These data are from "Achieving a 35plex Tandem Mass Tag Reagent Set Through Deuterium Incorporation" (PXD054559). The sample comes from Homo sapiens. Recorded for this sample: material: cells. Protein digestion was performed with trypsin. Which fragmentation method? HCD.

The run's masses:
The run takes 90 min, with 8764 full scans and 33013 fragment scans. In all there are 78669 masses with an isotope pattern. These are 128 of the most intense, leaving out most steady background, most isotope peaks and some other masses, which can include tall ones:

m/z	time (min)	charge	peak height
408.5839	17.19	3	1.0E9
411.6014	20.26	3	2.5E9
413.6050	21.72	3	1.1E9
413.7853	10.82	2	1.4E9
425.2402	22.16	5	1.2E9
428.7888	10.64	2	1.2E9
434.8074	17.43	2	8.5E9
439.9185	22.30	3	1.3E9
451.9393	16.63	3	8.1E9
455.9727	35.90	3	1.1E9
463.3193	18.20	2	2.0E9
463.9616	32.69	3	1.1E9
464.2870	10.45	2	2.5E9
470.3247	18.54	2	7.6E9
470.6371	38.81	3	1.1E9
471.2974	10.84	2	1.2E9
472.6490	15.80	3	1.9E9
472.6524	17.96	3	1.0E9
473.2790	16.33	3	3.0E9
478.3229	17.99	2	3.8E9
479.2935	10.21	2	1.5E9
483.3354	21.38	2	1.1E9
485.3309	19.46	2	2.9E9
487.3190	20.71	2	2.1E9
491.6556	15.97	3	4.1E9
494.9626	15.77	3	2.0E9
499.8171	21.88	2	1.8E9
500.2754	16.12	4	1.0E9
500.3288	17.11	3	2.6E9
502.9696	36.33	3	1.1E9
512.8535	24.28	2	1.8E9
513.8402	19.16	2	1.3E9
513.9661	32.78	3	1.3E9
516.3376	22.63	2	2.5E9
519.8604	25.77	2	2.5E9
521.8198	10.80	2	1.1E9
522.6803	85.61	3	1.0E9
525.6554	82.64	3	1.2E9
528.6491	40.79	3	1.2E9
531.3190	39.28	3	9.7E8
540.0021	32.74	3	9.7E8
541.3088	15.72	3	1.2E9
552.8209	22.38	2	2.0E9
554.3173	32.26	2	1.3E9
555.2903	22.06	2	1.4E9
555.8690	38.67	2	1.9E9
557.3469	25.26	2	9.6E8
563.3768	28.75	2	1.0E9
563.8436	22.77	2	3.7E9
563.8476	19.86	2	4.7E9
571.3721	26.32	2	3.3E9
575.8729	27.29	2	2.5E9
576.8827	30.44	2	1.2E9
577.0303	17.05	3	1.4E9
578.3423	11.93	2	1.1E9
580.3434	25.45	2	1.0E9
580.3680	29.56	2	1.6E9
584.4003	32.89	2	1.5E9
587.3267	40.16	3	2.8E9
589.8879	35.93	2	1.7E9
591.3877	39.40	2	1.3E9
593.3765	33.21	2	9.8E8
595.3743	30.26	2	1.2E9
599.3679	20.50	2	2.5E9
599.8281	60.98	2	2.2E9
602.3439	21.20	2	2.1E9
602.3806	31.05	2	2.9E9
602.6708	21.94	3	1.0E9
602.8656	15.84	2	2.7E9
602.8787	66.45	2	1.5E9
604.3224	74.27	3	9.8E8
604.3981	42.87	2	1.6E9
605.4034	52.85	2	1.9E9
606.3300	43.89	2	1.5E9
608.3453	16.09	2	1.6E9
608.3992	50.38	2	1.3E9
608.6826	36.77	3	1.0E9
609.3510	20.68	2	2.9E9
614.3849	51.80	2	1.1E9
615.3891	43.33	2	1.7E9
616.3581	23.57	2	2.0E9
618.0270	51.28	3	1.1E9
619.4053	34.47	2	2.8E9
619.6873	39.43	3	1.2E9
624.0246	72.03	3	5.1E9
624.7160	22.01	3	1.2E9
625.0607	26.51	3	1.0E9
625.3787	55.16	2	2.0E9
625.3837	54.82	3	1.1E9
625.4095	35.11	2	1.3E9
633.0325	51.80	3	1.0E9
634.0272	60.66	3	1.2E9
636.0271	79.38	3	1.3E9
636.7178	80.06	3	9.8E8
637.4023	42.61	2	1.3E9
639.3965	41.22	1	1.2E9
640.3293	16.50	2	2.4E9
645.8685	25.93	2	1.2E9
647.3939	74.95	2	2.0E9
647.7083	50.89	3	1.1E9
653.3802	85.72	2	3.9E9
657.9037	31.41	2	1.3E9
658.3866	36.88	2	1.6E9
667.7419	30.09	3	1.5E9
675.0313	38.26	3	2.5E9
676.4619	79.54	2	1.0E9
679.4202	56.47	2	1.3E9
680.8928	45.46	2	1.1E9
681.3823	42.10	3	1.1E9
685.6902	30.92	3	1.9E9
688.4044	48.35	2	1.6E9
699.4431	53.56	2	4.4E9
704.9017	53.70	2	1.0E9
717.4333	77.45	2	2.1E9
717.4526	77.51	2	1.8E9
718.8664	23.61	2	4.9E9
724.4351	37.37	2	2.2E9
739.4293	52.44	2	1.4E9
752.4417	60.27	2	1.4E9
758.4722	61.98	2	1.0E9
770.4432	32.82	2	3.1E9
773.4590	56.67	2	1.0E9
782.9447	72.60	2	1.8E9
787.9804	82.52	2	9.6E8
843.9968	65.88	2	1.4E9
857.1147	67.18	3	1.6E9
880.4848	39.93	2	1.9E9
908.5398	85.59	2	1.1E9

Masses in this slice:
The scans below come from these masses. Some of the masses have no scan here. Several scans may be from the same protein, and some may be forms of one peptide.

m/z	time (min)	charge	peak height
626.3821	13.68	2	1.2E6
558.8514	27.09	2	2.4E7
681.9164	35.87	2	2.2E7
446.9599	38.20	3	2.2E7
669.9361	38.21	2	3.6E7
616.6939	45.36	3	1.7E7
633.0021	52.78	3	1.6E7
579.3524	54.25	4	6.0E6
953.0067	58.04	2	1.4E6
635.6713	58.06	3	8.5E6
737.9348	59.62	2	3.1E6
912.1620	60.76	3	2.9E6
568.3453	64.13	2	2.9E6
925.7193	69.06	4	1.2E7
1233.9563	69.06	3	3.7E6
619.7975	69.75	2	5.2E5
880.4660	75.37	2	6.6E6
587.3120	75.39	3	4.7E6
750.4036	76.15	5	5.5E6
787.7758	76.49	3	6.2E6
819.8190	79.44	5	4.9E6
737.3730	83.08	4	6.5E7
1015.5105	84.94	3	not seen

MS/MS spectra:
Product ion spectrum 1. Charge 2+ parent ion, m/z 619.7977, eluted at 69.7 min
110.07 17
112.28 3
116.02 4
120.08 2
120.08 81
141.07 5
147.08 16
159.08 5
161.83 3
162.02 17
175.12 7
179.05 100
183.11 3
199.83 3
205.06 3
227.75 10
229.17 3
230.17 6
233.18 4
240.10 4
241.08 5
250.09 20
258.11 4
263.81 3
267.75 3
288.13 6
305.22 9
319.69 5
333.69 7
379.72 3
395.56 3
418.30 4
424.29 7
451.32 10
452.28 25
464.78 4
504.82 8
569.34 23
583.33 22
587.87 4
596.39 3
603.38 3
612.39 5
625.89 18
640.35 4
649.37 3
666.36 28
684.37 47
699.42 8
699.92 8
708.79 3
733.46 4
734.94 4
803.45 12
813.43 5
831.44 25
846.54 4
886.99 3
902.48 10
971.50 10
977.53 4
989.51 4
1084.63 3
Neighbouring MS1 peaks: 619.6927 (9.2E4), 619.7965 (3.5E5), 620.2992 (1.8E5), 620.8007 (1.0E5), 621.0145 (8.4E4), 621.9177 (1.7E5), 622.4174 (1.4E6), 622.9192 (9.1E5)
Possible sequences:
#1 [TMTpro]-FMTFASAC[Carbamidomethyl]: 99%
Matched peaks: 120.08 is immonium F; 141.07 is int AS-18; 159.08 is int AS; 179.05 is y1; 250.09 is y2; 305.22 is tag ion; 424.29 is a1; 452.28 is b1; 583.33 is b2; 666.36 is b3-18; 684.37 is b3; 803.45 is a4; 813.43 is b4-18; 831.44 is b4; 902.48 is b5; 971.50 is b6-18; 989.51 is b6

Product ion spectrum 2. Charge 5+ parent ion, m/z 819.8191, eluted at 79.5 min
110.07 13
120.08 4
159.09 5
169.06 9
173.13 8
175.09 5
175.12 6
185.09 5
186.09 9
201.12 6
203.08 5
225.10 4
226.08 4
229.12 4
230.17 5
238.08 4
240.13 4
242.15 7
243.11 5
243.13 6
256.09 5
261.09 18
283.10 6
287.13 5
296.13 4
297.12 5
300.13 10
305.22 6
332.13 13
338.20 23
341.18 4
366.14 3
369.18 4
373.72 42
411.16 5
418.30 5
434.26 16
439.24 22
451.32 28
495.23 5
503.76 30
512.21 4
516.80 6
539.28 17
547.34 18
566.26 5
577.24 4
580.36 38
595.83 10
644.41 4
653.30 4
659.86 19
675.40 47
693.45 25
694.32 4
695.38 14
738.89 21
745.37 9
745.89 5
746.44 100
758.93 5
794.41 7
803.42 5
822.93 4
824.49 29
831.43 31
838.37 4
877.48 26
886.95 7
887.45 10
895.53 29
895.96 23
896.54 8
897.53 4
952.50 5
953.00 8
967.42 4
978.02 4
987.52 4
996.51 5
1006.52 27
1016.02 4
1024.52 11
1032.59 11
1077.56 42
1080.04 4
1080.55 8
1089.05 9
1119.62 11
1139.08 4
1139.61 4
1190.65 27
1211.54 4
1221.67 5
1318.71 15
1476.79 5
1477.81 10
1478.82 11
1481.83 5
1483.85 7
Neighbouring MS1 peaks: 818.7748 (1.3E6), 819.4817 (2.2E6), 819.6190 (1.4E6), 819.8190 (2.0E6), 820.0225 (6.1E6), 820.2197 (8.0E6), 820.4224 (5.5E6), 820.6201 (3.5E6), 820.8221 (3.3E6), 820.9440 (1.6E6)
Possible sequences:
#1 [TMTpro]-ELQAMEALQNGQTTVEGSIEGQSAGAASHAMIEK[TMTpro]: 99%
Matched peaks: 110.07 is immonium H; 173.13 is int TV-28; 175.09 is int AM-28; 186.09 is int GQ; 201.12 is int TV; 203.08 is int AM; 225.10 is int SH; 229.12 is int VE; 242.15 is int LQ; 243.11 is int QN; 243.13 is int IE; 261.09 is int ME; 287.13 is int GQT; 296.13 is int ASH; 300.13 is int QNG; 305.22 is tag ion; 332.13 is int AME; 434.26 is b1; 451.32 is y1; 516.80 is y6^2+; 547.34 is b2; 580.36 is y2; 595.83 is y8^2+; 659.86 is y10^2+; 675.40 is b3; 693.45 is y3; 695.38 is y11^2+; 738.89 is y12^2+; 746.44 is b4; 794.41 is y13-17^2+; 822.93 is y14-17^2+; 824.49 is y4; 831.43 is y14^2+; 877.48 is b5; 886.95 is y15-18^2+; 887.45 is y15-17^2+; 895.53 is y5; 895.96 is y15^2+; 952.50 is y16^2+; 953.00 is y16^2+ iso1; 1006.52 is b6; 1016.02 is y18-17^2+; 1024.52 is y18^2+; 1032.59 is y6; 1077.56 is b7; 1080.04 is y19-18^2+; 1080.55 is y19-18^2+ iso1; 1089.05 is y19^2+; 1119.62 is y7; 1190.65 is b8; 1318.71 is b9; 1476.79 is y12

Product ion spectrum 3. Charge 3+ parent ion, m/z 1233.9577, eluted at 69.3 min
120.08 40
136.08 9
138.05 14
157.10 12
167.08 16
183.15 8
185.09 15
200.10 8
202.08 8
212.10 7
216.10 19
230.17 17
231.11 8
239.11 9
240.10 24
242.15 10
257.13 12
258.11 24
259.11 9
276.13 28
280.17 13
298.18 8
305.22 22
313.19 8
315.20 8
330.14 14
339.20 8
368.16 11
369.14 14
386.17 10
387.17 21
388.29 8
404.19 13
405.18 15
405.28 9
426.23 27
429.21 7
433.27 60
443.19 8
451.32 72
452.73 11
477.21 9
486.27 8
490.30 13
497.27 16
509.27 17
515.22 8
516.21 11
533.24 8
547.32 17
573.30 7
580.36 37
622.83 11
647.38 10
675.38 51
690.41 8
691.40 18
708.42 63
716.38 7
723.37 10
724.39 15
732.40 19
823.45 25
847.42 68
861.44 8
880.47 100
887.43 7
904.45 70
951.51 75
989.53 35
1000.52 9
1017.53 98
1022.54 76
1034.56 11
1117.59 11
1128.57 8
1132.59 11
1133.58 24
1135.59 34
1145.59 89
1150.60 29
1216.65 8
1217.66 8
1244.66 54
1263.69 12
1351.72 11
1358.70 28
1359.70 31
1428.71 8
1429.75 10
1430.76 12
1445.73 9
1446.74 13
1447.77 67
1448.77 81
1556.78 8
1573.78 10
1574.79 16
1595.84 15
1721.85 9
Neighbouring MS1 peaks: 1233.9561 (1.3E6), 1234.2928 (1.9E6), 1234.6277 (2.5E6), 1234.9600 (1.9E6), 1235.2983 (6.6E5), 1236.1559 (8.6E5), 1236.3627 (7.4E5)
Possible sequences:
#1 [TMTpro]-QGGQGDGIQVNSQFQQEFPSLQAAGDQEK[TMTpro]: 99%
Matched peaks: 120.08 is immonium F; 157.10 is int PS-28; 167.08 is int PS-18; 185.09 is int PS; 200.10 is int QA; 202.08 is int NS; 216.10 is int SQ; 240.10 is int QE-18; 242.15 is int IQ; 257.13 is int QQ; 258.11 is int QE; 276.13 is int QF; 280.17 is int PSL-18; 298.18 is int PSL; 305.22 is tag ion; 313.19 is int LQA; 330.14 is int NSQ; 368.16 is int QQE-18; 386.17 is int QQE; 387.17 is int QEF-18; 404.19 is int QFQ; 405.18 is int QEF; 405.28 is a1; 426.23 is int PSLQ; 429.21 is int QVNS; 433.27 is b1; 451.32 is y1; 477.21 is int NSQF; 490.30 is b2; 497.27 is int PSLQA; 533.24 is int FQQE; 547.32 is b3; 580.36 is y2; 647.38 is a4; 675.38 is b4; 690.41 is y3-18; 691.40 is y3-17; 708.42 is y3; 724.39 is y11^2+; 732.40 is b5; 823.45 is y4; 847.42 is b6; 880.47 is y5; 904.45 is b7; 951.51 is y6; 989.53 is a8; 1017.53 is b8; 1022.54 is y7; 1117.59 is a9; 1132.59 is y8-18; 1133.58 is y8-17; 1145.59 is b9; 1150.60 is y8; 1244.66 is b10; 1263.69 is y9; 1358.70 is b11; 1359.70 is b11 iso1; 1428.71 is b12-17; 1430.76 is y11-17; 1445.73 is b12; 1446.74 is b12 iso1; 1447.77 is y11; 1448.77 is y11 iso1; 1573.78 is b13; 1574.79 is b13 iso1

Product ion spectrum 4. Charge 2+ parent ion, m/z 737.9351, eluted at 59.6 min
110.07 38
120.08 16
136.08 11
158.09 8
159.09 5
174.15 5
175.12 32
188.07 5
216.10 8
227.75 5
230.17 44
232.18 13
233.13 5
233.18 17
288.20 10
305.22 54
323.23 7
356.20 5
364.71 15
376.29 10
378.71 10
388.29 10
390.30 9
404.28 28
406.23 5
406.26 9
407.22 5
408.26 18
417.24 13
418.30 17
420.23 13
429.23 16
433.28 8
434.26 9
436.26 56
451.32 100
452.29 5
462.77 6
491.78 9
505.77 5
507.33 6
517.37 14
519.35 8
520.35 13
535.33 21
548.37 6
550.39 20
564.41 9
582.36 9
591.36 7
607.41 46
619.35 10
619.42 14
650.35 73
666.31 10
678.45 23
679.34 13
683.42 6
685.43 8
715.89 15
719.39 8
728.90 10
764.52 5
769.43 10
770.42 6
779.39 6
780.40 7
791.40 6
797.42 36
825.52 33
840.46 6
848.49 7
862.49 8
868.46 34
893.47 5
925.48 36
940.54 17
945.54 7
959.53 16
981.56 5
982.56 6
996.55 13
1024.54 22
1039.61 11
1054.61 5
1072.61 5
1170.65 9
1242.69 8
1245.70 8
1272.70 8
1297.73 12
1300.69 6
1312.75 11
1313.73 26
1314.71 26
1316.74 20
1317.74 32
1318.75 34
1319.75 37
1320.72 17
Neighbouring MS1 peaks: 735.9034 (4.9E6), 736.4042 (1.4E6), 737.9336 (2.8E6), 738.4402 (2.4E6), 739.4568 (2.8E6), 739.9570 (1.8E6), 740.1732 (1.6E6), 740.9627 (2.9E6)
Possible sequences:
#1 [TMTpro]-MVDFAGVK[TMTpro]: 99%
Matched peaks: 120.08 is immonium F; 305.22 is tag ion; 408.26 is a1; 436.26 is b1; 451.32 is y1; 507.33 is a2; 535.33 is b2; 550.39 is y2; 607.41 is y3; 650.35 is b3; 678.45 is y4; 769.43 is a4; 797.42 is b4; 825.52 is y5; 868.46 is b5; 925.48 is b6; 940.54 is y6; 996.55 is a7; 1024.54 is b7; 1039.61 is y7

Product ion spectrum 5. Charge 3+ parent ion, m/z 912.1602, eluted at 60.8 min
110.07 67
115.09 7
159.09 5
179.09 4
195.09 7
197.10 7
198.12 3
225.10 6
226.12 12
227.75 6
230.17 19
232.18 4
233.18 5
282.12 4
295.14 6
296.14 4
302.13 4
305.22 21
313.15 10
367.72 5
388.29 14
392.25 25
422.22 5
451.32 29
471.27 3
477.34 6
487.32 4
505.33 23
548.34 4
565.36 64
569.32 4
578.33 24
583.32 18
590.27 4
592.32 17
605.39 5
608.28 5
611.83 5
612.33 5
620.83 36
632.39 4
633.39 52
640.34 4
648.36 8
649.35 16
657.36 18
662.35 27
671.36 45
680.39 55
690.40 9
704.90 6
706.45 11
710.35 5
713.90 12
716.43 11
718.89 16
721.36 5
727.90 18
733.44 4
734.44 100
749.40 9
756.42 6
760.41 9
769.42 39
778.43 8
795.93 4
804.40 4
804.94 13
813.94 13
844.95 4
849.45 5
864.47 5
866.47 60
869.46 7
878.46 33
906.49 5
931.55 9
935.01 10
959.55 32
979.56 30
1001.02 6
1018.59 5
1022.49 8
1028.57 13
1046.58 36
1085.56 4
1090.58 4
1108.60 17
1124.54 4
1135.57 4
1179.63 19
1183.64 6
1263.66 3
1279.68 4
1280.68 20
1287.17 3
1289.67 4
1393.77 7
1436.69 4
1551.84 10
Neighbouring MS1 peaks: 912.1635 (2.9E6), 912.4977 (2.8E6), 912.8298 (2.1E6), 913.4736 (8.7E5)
Possible sequences:
#1 [TMTpro]-SIQTPQSHGTLTAELWDNK[TMTpro]: 99%
Matched peaks: 110.07 is immonium H; 159.09 is immonium W; 195.09 is int HG; 197.10 is int SH-28; 198.12 is int PQ-28; 225.10 is int SH; 226.12 is int PQ; 282.12 is int SHG; 295.14 is int PQS-18; 296.14 is int HGT; 302.13 is int TAE; 305.22 is tag ion; 313.15 is int PQS; 392.25 is b1; 451.32 is y1; 477.34 is a2; 487.32 is b2-18; 505.33 is b2; 548.34 is y2-17; 565.36 is y2; 583.32 is b8-18^2+; 592.32 is b8^2+; 605.39 is a3; 608.28 is int PQSHGT; 611.83 is b9-18^2+; 612.33 is b9-17^2+; 620.83 is b9^2+; 633.39 is b3; 662.35 is b10-18^2+; 671.36 is b10^2+; 680.39 is y3; 706.45 is a4; 716.43 is b4-18; 718.89 is b11-18^2+; 727.90 is b11^2+; 734.44 is b4; 769.42 is b12-18^2+; 778.43 is b12^2+; 804.94 is b13-18^2+; 813.94 is b13^2+; 844.95 is y12^2+; 849.45 is y4-17; 866.47 is y4; 869.46 is b14-18^2+; 878.46 is b14^2+; 906.49 is p-17^3+; 931.55 is a6; 935.01 is b15^2+; 959.55 is b6; 979.56 is y5; 1001.02 is y15^2+; 1018.59 is a7; 1028.57 is b7-18; 1046.58 is b7; 1085.56 is b17^2+; 1090.58 is y6-18; 1108.60 is y6; 1179.63 is y7; 1183.64 is b8; 1263.66 is y8-17; 1280.68 is y8; 1393.77 is y9; 1551.84 is y11

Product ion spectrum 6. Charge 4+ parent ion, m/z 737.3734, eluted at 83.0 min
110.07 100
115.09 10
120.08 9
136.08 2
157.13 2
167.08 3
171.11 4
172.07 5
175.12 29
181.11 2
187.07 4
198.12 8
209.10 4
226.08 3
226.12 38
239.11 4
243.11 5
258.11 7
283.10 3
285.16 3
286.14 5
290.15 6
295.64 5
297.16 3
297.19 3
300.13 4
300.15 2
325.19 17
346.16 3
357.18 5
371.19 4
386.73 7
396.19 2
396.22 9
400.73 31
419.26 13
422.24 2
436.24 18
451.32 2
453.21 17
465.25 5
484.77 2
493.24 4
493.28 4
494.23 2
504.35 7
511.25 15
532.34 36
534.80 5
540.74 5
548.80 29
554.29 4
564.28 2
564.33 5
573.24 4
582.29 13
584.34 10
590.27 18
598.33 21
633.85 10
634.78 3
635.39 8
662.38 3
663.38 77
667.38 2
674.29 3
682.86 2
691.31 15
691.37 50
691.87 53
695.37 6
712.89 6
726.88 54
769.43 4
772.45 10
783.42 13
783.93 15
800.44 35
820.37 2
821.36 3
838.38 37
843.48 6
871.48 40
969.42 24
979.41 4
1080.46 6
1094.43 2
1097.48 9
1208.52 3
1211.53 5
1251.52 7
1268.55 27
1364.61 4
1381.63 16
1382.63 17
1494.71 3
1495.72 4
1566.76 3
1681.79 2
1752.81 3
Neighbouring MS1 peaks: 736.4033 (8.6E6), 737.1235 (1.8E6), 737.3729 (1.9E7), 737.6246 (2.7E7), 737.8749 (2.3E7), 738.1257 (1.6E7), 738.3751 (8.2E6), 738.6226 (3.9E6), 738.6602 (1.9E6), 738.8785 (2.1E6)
Possible sequences: unknown

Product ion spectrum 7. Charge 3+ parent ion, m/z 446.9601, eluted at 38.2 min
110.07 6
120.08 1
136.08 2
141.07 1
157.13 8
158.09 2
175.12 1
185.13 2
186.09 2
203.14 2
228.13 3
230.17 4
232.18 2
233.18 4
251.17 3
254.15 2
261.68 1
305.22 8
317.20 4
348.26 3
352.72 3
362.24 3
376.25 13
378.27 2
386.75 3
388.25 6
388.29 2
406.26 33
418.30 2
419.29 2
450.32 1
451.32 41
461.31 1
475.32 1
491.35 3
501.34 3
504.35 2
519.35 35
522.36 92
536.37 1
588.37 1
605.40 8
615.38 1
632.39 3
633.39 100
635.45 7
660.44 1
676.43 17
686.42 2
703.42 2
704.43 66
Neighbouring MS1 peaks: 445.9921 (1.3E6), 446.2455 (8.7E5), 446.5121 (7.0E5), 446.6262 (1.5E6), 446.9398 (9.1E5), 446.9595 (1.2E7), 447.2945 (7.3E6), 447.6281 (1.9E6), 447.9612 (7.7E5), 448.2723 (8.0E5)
Possible sequences:
#1 [TMTpro]-TLNAIAK[TMTpro]: 99%
Matched peaks: 157.13 is int AI-28; 158.09 is int NA-28; 185.13 is int AI; 186.09 is int NA; 228.13 is int LN; 261.68 is y2^2+; 305.22 is tag ion; 378.27 is a1; 406.26 is b1; 451.32 is y1; 491.35 is a2; 501.34 is b2-18; 504.35 is y2-18; 519.35 is b2; 522.36 is y2; 605.40 is a3; 615.38 is b3-18; 633.39 is b3; 635.45 is y3; 676.43 is a4; 686.42 is b4-18; 704.43 is b4

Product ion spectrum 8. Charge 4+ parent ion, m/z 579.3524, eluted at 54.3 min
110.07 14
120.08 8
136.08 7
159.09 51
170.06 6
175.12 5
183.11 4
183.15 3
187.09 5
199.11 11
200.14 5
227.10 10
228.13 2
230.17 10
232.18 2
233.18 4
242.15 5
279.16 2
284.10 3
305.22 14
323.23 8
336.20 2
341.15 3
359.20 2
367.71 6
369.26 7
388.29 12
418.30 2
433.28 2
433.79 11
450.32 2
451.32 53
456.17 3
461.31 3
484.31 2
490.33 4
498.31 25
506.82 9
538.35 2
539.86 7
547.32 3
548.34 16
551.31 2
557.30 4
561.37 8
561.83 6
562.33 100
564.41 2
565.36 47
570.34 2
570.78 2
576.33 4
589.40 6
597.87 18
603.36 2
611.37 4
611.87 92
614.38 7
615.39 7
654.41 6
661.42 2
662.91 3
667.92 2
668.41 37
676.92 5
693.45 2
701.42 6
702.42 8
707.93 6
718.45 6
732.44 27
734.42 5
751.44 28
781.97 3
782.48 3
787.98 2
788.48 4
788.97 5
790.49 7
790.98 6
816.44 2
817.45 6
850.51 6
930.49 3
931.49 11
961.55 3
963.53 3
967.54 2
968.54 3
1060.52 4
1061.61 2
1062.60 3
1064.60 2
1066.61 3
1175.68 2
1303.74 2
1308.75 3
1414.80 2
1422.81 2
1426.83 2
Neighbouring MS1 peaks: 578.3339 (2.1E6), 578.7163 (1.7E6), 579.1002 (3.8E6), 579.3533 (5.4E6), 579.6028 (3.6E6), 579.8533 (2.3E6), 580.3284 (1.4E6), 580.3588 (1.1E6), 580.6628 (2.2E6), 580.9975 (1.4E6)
Possible sequences:
#1 [TMTpro]-K[TMTpro]EEQVIQVWNK[TMTpro] with an M+1 precursor: 99%
Matched peaks: 159.09 is immonium W; 200.14 is int QV-28; 228.13 is int QV; 242.15 is int IQ; 305.22 is tag ion; 367.71 is y3-17^2+; 369.26 is b1^2+; 433.79 is b2^2+; 451.32 is y1; 498.31 is b3^2+; 548.34 is y2-17; 562.33 is b4^2+; 565.36 is y2; 603.36 is b5-17^2+; 611.87 is b5^2+; 668.41 is b6^2+; 732.44 is b7^2+; 734.42 is y3-17; 751.44 is y3; 781.97 is b8^2+; 782.48 is b8^2+ iso1; 850.51 is y4; 961.55 is y5-17

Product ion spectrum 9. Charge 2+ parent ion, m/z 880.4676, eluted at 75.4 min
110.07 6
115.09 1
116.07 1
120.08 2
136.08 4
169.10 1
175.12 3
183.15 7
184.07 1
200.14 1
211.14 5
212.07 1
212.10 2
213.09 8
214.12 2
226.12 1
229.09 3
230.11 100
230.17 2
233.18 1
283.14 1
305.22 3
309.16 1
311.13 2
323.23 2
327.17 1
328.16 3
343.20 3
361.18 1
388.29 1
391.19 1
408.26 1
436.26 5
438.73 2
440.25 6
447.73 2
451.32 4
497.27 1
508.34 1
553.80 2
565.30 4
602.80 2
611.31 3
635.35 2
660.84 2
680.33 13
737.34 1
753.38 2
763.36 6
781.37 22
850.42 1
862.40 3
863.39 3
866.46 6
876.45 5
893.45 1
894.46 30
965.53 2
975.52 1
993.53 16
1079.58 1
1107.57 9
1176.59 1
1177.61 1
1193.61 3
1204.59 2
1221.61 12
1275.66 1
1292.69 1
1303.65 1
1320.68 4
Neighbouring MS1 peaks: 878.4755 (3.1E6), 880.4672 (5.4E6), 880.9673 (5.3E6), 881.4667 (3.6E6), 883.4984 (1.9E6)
Possible sequences:
#1 [TMTpro]-MEDTLVNNVPLPN: 99%
Matched peaks: 183.15 is int PL-28; 211.14 is int PL; 212.10 is y2-18; 213.09 is y2-17; 214.12 is int VN; 229.09 is int NN; 230.11 is y2; 305.22 is tag ion; 328.16 is int VNN; 343.20 is y3; 408.26 is a1; 436.26 is b1; 440.25 is y4; 565.30 is b2; 680.33 is b3; 753.38 is a4; 763.36 is b4-18; 781.37 is b4; 866.46 is a5; 876.45 is b5-18; 894.46 is b5; 965.53 is a6; 975.52 is b6-18; 993.53 is b6; 1079.58 is a7; 1107.57 is b7; 1177.61 is y11-18; 1193.61 is a8; 1204.59 is b8-17; 1221.61 is b8; 1292.69 is a9; 1303.65 is b9-17; 1320.68 is b9

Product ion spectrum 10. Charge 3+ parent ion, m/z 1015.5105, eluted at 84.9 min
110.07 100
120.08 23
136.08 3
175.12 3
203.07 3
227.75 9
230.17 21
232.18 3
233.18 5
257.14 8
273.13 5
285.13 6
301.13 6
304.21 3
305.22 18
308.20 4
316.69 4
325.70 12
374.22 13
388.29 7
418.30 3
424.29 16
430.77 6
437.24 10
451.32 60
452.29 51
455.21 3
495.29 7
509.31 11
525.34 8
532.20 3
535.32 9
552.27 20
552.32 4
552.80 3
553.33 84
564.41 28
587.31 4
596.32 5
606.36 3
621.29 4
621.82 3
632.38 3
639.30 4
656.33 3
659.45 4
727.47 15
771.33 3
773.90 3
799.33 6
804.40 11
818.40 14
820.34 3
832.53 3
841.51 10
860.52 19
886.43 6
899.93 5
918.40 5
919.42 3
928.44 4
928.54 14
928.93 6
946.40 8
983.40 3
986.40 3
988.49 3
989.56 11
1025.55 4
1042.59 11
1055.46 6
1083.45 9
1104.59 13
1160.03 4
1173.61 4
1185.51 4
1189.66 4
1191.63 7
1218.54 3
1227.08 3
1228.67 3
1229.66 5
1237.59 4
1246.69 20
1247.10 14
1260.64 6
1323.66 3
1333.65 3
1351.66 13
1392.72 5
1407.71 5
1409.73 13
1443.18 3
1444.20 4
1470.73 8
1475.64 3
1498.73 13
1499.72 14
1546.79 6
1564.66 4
Possible sequences:
#1 [TMTpro]-FTPPLEDSC[Carbamidomethyl]FHYGFNSNYLK[TMTpro]: 99%
Matched peaks: 110.07 is immonium H; 120.08 is immonium F; 136.08 is immonium Y; 203.07 is int DS; 257.14 is int FH-28; 273.13 is int HY-28; 285.13 is int FH; 301.13 is int HY; 305.22 is tag ion; 308.20 is int PPL; 424.29 is a1; 437.24 is int PPLE; 451.32 is y1; 452.29 is b1; 455.21 is int PLED; 525.34 is a2; 532.20 is int SC[Carbamidomethyl]FH; 535.32 is b2-18; 552.27 is int PPLED; 553.33 is b2; 564.41 is y2; 632.38 is b3-18; 639.30 is int PPLEDS; 727.47 is y3; 773.90 is y10^2+; 818.40 is b11^2+; 832.53 is a5; 841.51 is y4; 860.52 is b5; 899.93 is b12^2+; 928.44 is b13^2+; 928.54 is y5; 928.93 is b13^2+ iso1; 989.56 is b6; 1025.55 is y6-17; 1042.59 is y6; 1104.59 is b7; 1173.61 is b8-18; 1189.66 is y7; 1191.63 is b8; 1228.67 is y8-18; 1229.66 is y8-17; 1237.59 is y18-18^2+; 1246.69 is y8; 1323.66 is a9; 1333.65 is b9-18; 1351.66 is b9; 1392.72 is y9-17; 1409.73 is y9; 1470.73 is a10; 1498.73 is b10; 1499.72 is b10 iso1; 1546.79 is y10

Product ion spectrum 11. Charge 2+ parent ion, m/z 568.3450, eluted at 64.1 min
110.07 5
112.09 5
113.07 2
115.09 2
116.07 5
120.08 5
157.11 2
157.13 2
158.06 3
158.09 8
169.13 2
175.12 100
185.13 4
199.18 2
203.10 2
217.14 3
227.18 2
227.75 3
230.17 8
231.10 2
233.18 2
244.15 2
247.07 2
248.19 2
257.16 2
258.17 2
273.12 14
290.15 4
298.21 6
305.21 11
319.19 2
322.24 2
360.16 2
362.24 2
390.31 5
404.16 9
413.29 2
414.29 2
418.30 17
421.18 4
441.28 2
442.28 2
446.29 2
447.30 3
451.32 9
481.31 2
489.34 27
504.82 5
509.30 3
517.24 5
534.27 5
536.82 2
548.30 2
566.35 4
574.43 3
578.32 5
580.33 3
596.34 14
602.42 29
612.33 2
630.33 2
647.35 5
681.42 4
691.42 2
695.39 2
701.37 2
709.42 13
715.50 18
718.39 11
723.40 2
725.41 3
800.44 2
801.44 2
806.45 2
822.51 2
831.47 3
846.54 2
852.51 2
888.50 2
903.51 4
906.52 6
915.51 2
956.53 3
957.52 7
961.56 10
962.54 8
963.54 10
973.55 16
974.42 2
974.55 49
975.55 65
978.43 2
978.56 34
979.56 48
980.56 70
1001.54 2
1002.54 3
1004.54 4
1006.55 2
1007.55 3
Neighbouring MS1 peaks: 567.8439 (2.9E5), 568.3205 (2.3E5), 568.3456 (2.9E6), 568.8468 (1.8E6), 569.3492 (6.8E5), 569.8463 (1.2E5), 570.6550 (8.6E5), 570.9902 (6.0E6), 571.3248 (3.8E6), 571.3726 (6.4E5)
Possible sequences:
#1 [TMTpro]-LAILMDR: 99%
Matched peaks: 112.09 is immonium R-17; 157.11 is y1-18; 158.09 is y1-17; 175.12 is y1; 273.12 is y2-17; 290.15 is y2; 298.21 is int AIL; 305.21 is tag ion; 360.16 is int LMD; 390.31 is a1; 404.16 is y3-17; 418.30 is b1; 421.18 is y3; 489.34 is b2; 517.24 is y4-17; 534.27 is y4; 574.43 is a3; 602.42 is b3; 630.33 is y5-17; 647.35 is y5; 701.37 is y6-17; 715.50 is b4; 718.39 is y6; 846.54 is b5; 961.56 is b6

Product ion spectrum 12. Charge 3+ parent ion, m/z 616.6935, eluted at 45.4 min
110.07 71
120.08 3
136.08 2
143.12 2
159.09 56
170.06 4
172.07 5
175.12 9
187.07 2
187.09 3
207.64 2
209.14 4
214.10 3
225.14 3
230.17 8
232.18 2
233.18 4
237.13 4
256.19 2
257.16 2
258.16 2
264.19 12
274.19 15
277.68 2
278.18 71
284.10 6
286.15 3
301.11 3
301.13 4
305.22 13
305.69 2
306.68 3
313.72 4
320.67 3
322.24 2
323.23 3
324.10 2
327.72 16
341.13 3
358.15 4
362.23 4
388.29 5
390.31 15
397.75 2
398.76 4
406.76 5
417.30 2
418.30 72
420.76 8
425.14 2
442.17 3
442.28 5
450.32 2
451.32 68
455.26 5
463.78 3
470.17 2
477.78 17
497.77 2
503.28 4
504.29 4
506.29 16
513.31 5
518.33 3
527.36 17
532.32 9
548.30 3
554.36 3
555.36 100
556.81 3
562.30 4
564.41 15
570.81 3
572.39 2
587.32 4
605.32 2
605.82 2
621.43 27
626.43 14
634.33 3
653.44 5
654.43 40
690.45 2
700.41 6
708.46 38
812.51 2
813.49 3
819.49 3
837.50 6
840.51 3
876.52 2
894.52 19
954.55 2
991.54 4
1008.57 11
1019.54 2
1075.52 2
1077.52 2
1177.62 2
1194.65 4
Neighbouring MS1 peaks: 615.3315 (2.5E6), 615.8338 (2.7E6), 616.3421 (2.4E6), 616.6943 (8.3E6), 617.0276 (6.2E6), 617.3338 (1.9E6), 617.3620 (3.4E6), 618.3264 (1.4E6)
Possible sequences:
#1 [TMTpro]-IHVWNGESGIK[TMTpro]: 99%
Matched peaks: 110.07 is immonium H; 159.09 is immonium W; 172.07 is int NG; 187.07 is int GE; 209.14 is int HV-28; 237.13 is int HV; 258.16 is int VW-28; 278.18 is b2^2+; 286.15 is int VW; 301.11 is int NGE; 301.13 is int WN; 305.22 is tag ion; 327.72 is b3^2+; 358.15 is int WNG; 390.31 is a1; 418.30 is b1; 420.76 is b4^2+; 451.32 is y1; 477.78 is b5^2+; 497.77 is b6-17^2+; 506.29 is b6^2+; 527.36 is a2; 555.36 is b2; 562.30 is b7-17^2+; 564.41 is y2; 570.81 is b7^2+; 605.32 is b8-18^2+; 605.82 is b8-17^2+; 621.43 is y3; 626.43 is a3; 634.33 is b9-17^2+; 654.43 is b3; 690.45 is y4-18; 708.46 is y4; 812.51 is a4; 819.49 is y5-18; 837.50 is y5; 840.51 is b4; 876.52 is y6-18; 894.52 is y6; 954.55 is b5; 991.54 is y7-17; 1008.57 is y7; 1177.62 is y8-17; 1194.65 is y8

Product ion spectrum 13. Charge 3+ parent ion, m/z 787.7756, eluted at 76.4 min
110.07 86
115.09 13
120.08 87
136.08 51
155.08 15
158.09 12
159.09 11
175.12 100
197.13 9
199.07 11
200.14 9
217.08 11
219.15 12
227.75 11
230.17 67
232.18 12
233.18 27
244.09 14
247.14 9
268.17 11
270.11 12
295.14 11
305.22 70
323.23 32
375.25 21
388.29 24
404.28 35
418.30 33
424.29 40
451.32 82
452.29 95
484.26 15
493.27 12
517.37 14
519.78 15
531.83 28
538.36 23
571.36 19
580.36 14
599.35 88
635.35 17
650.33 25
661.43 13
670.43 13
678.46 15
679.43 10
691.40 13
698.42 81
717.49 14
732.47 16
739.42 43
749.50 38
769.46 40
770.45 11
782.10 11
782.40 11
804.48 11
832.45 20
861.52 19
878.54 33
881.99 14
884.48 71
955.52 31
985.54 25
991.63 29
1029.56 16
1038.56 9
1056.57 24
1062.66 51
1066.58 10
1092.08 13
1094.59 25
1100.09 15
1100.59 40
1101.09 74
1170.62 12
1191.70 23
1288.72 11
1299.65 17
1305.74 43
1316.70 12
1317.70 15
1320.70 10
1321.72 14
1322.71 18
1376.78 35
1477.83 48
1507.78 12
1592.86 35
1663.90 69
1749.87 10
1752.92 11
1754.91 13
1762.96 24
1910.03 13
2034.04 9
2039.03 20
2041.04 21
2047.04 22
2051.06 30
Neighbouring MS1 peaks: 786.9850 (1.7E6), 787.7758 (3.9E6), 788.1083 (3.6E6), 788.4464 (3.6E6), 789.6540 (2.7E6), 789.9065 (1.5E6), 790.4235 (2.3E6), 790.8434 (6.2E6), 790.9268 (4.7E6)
Possible sequences:
#1 [TMTpro]-FFVADTANEALEAAK[TMTpro]R: 99%
Matched peaks: 120.08 is immonium F; 158.09 is y1-17; 175.12 is y1; 199.07 is int DT-18; 217.08 is int DT; 219.15 is int FV-28; 244.09 is int NE; 247.14 is int FV; 305.22 is tag ion; 375.25 is y4^2+; 424.29 is a1; 452.29 is b1; 531.83 is y7^2+; 571.36 is a2; 599.35 is b2; 661.43 is y3-17; 670.43 is a3; 678.46 is y3; 698.42 is b3; 732.47 is y4-17; 739.42 is y11^2+; 749.50 is y4; 769.46 is b4; 782.10 is p-17^3+; 832.45 is y13^2+; 861.52 is y5-17; 878.54 is y5; 881.99 is y14^2+; 884.48 is b5; 955.52 is y15^2+; 985.54 is b6; 991.63 is y6; 1038.56 is b7-18; 1056.57 is b7; 1062.66 is y7; 1170.62 is b8; 1191.70 is y8; 1288.72 is y9-17; 1299.65 is b9; 1305.74 is y9; 1376.78 is y10; 1477.83 is y11; 1592.86 is y12; 1663.90 is y13; 1754.91 is b14; 1762.96 is y14; 1910.03 is y15

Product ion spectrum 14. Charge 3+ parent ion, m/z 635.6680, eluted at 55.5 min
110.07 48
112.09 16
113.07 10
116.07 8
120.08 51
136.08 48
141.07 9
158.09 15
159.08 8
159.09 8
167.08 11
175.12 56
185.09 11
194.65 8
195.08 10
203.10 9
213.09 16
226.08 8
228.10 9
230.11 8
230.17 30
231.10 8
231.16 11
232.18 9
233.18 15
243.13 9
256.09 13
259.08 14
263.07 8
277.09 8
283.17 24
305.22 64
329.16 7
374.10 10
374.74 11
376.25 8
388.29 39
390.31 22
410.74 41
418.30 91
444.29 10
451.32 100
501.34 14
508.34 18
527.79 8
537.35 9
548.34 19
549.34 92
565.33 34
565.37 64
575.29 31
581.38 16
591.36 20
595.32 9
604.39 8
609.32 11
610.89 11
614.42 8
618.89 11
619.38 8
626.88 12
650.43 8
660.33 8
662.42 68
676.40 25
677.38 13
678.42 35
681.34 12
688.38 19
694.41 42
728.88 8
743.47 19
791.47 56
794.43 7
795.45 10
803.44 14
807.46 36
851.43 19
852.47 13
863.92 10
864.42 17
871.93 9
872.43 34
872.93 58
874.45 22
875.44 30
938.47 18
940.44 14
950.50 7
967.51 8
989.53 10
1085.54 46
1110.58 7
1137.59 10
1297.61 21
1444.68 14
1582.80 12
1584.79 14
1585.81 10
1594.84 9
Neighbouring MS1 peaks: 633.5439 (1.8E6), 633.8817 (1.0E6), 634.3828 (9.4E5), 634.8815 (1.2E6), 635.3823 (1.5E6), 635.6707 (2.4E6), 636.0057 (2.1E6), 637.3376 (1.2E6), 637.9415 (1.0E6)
Possible sequences:
#1 [TMTpro]-RFPDFSYITQNGR: 98%
Matched peaks: 112.09 is immonium R-17; 120.08 is immonium F; 136.08 is immonium Y; 158.09 is y1-17; 175.12 is y1; 231.16 is b1^2+; 305.22 is tag ion; 329.16 is y3-17; 410.74 is b4^2+; 527.79 is b6^2+; 575.29 is y5; 591.36 is b2-17; 609.32 is b7^2+; 688.38 is y6; 803.44 is b4-17; 851.43 is y7; 938.47 is y8; 950.50 is b5-17; 1085.54 is y9; 1297.61 is y11; 1444.68 is y12

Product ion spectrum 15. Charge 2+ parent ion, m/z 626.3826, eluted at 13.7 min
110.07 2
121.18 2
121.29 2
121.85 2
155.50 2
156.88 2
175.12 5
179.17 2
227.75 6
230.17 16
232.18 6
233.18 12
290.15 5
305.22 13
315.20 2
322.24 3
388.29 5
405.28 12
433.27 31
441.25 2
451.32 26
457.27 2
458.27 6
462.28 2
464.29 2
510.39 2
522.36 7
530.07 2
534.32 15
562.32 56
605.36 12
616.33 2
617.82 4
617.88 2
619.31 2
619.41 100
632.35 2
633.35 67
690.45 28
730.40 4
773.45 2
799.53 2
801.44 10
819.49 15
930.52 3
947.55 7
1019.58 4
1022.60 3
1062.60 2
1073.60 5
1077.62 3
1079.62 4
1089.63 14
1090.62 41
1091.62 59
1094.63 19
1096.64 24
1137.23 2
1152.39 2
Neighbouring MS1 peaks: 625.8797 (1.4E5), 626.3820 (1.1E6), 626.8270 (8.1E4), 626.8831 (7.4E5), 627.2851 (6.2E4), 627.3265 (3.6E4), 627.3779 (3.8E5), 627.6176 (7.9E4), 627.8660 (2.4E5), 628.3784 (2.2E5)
Possible sequences:
#1 [TMTpro]-GAEAPAK[TMTpro]: 65%
#2 anything else: 35%
Matched peaks: 305.22 is tag ion; 405.28 is a2; 433.27 is b2; 451.32 is y1; 522.36 is y2; 534.32 is a3; 562.32 is b3; 605.36 is a4; 619.41 is y3; 633.35 is b4; 690.45 is y4; 730.40 is b5; 773.45 is a6; 801.44 is b6; 819.49 is y5

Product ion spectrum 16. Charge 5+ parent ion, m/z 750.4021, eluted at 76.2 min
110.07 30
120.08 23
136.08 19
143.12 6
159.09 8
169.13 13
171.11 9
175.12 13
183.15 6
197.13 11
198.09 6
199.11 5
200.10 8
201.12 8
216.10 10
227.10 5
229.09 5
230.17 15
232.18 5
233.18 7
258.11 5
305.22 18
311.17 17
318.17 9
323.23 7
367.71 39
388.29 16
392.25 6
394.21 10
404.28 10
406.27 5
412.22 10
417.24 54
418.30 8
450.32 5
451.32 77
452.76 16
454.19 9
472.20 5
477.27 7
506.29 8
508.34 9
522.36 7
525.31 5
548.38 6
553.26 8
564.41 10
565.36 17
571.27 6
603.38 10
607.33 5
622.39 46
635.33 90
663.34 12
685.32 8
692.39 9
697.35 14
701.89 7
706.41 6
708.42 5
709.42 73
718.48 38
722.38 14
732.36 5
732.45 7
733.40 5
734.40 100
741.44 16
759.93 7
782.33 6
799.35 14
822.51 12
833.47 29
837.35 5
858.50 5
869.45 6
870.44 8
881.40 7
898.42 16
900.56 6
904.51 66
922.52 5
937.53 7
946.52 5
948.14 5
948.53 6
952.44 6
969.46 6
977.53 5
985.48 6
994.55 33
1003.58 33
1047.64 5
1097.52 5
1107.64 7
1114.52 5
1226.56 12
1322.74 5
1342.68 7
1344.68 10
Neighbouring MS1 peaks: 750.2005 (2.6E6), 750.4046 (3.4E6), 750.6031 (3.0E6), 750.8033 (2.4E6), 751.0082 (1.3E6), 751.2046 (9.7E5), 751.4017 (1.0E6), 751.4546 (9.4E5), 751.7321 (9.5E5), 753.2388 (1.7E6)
Possible sequences:
#1 [TMTpro]-SNEVVAVPTN[Deamidated]GTVNNVAQEPVNTLGDISGNK[TMTpro] with an M+1 precursor: 65%
#2 [TMTpro]-SNEVVAVPTNGTVN[Deamidated]NVAQEPVNTLGDISGNK[TMTpro] with an M+1 precursor: 10%
#3 [TMTpro]-SNEVVAVPTNGTVNN[Deamidated]VAQEPVNTLGDISGNK[TMTpro] with an M+1 precursor: 10%
#4 anything else: 15%
Matched peaks, assuming the first: 143.12 is int VA-28; 169.13 is int VP-28; 171.11 is int VA; 197.13 is int VP; 198.09 is int NT-18; 199.11 is int PT; 200.10 is int AQ; 201.12 is int TV; 216.10 is int NT; 227.10 is int EP; 229.09 is int NN; 258.11 is int QE; 305.22 is tag ion; 311.17 is int PVN; 392.25 is b1; 412.22 is int PVNT; 451.32 is y1; 472.20 is int PTN[Deamidated]GT; 506.29 is b2; 525.31 is int PVNTL; 565.36 is y2; 571.27 is int PTN[Deamidated]GTV; 607.33 is a3; 622.39 is y3; 635.33 is b3; 692.39 is y4-17; 706.41 is a4; 709.42 is y4; 734.40 is b4; 759.93 is y12^2+; 822.51 is y5; 833.47 is b5; 904.51 is b6; 937.53 is y6; 977.53 is y7-17; 994.55 is y7; 1003.58 is b7; 1107.64 is y8; 1322.74 is y10

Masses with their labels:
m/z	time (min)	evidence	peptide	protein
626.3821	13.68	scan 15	[TMTpro]-GAEAPAK[TMTpro] (uncertain)	-
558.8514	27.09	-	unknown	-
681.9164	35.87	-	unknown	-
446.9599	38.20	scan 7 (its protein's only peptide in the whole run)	[TMTpro]-TLNAIAK[TMTpro]	CUTC (rests on one peptide)
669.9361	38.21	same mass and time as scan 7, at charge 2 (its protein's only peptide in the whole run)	[TMTpro]-TLNAIAK[TMTpro]	CUTC (rests on one peptide)
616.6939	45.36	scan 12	[TMTpro]-IHVWNGESGIK[TMTpro]	WDR82
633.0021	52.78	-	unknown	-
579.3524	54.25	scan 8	[TMTpro]-K[TMTpro]EEQVIQVWNK[TMTpro] with an M+1 precursor	PRRC2C
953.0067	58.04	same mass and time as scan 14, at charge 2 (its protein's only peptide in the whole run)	[TMTpro]-RFPDFSYITQNGR	INTS11 (rests on one peptide)
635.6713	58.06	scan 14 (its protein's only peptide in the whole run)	[TMTpro]-RFPDFSYITQNGR	INTS11 (rests on one peptide)
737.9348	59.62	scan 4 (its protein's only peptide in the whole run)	[TMTpro]-MVDFAGVK[TMTpro]	COMT (rests on one peptide)
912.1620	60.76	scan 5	[TMTpro]-SIQTPQSHGTLTAELWDNK[TMTpro]	PRRC2C
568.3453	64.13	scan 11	[TMTpro]-LAILMDR	SUCLG2
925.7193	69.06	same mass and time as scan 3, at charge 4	[TMTpro]-QGGQGDGIQVNSQFQQEFPSLQAAGDQEK[TMTpro]	PRRC2C
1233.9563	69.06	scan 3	[TMTpro]-QGGQGDGIQVNSQFQQEFPSLQAAGDQEK[TMTpro]	PRRC2C
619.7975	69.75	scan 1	[TMTpro]-FMTFASAC[Carbamidomethyl]	WDR82
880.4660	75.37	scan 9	[TMTpro]-MEDTLVNNVPLPN	PRRC2C
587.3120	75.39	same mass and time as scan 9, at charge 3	[TMTpro]-MEDTLVNNVPLPN	PRRC2C
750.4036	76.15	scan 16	[TMTpro]-SNEVVAVPTN[Deamidated]GTVNNVAQEPVNTLGDISGNK[TMTpro] with an M+1 precursor (uncertain)	PRRC2C
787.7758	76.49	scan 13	[TMTpro]-FFVADTANEALEAAK[TMTpro]R	SUCLG2
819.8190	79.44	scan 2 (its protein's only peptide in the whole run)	[TMTpro]-ELQAMEALQNGQTTVEGSIEGQSAGAASHAMIEK[TMTpro]	UNK (rests on one peptide)
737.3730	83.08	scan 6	unknown	-
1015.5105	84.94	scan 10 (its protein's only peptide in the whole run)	[TMTpro]-FTPPLEDSC[Carbamidomethyl]FHYGFNSNYLK[TMTpro]	EPHX1 (rests on one peptide)

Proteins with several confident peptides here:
- Scans 1 and 12: 2 peptides of WD repeat-containing protein 82 (WDR82, Q6UXN9). These scans cover residues 263-273 and 294-301 of its 313 residues.
- Scans 3, 5, 8, 9 and 16: 5 peptides of Protein PRRC2C (PRRC2C, Q9Y520). These scans cover residues 126-154, 1449-1479, 1701-1711, 1977-1995 and 2208-2220 of its 2896 residues.
- Scans 11 and 13: 2 peptides of Succinate--CoA ligase [GDP-forming] subunit beta, mitochondrial (SUCLG2, Q96I99). These scans cover residues 59-74 and 154-160 of its 432 residues.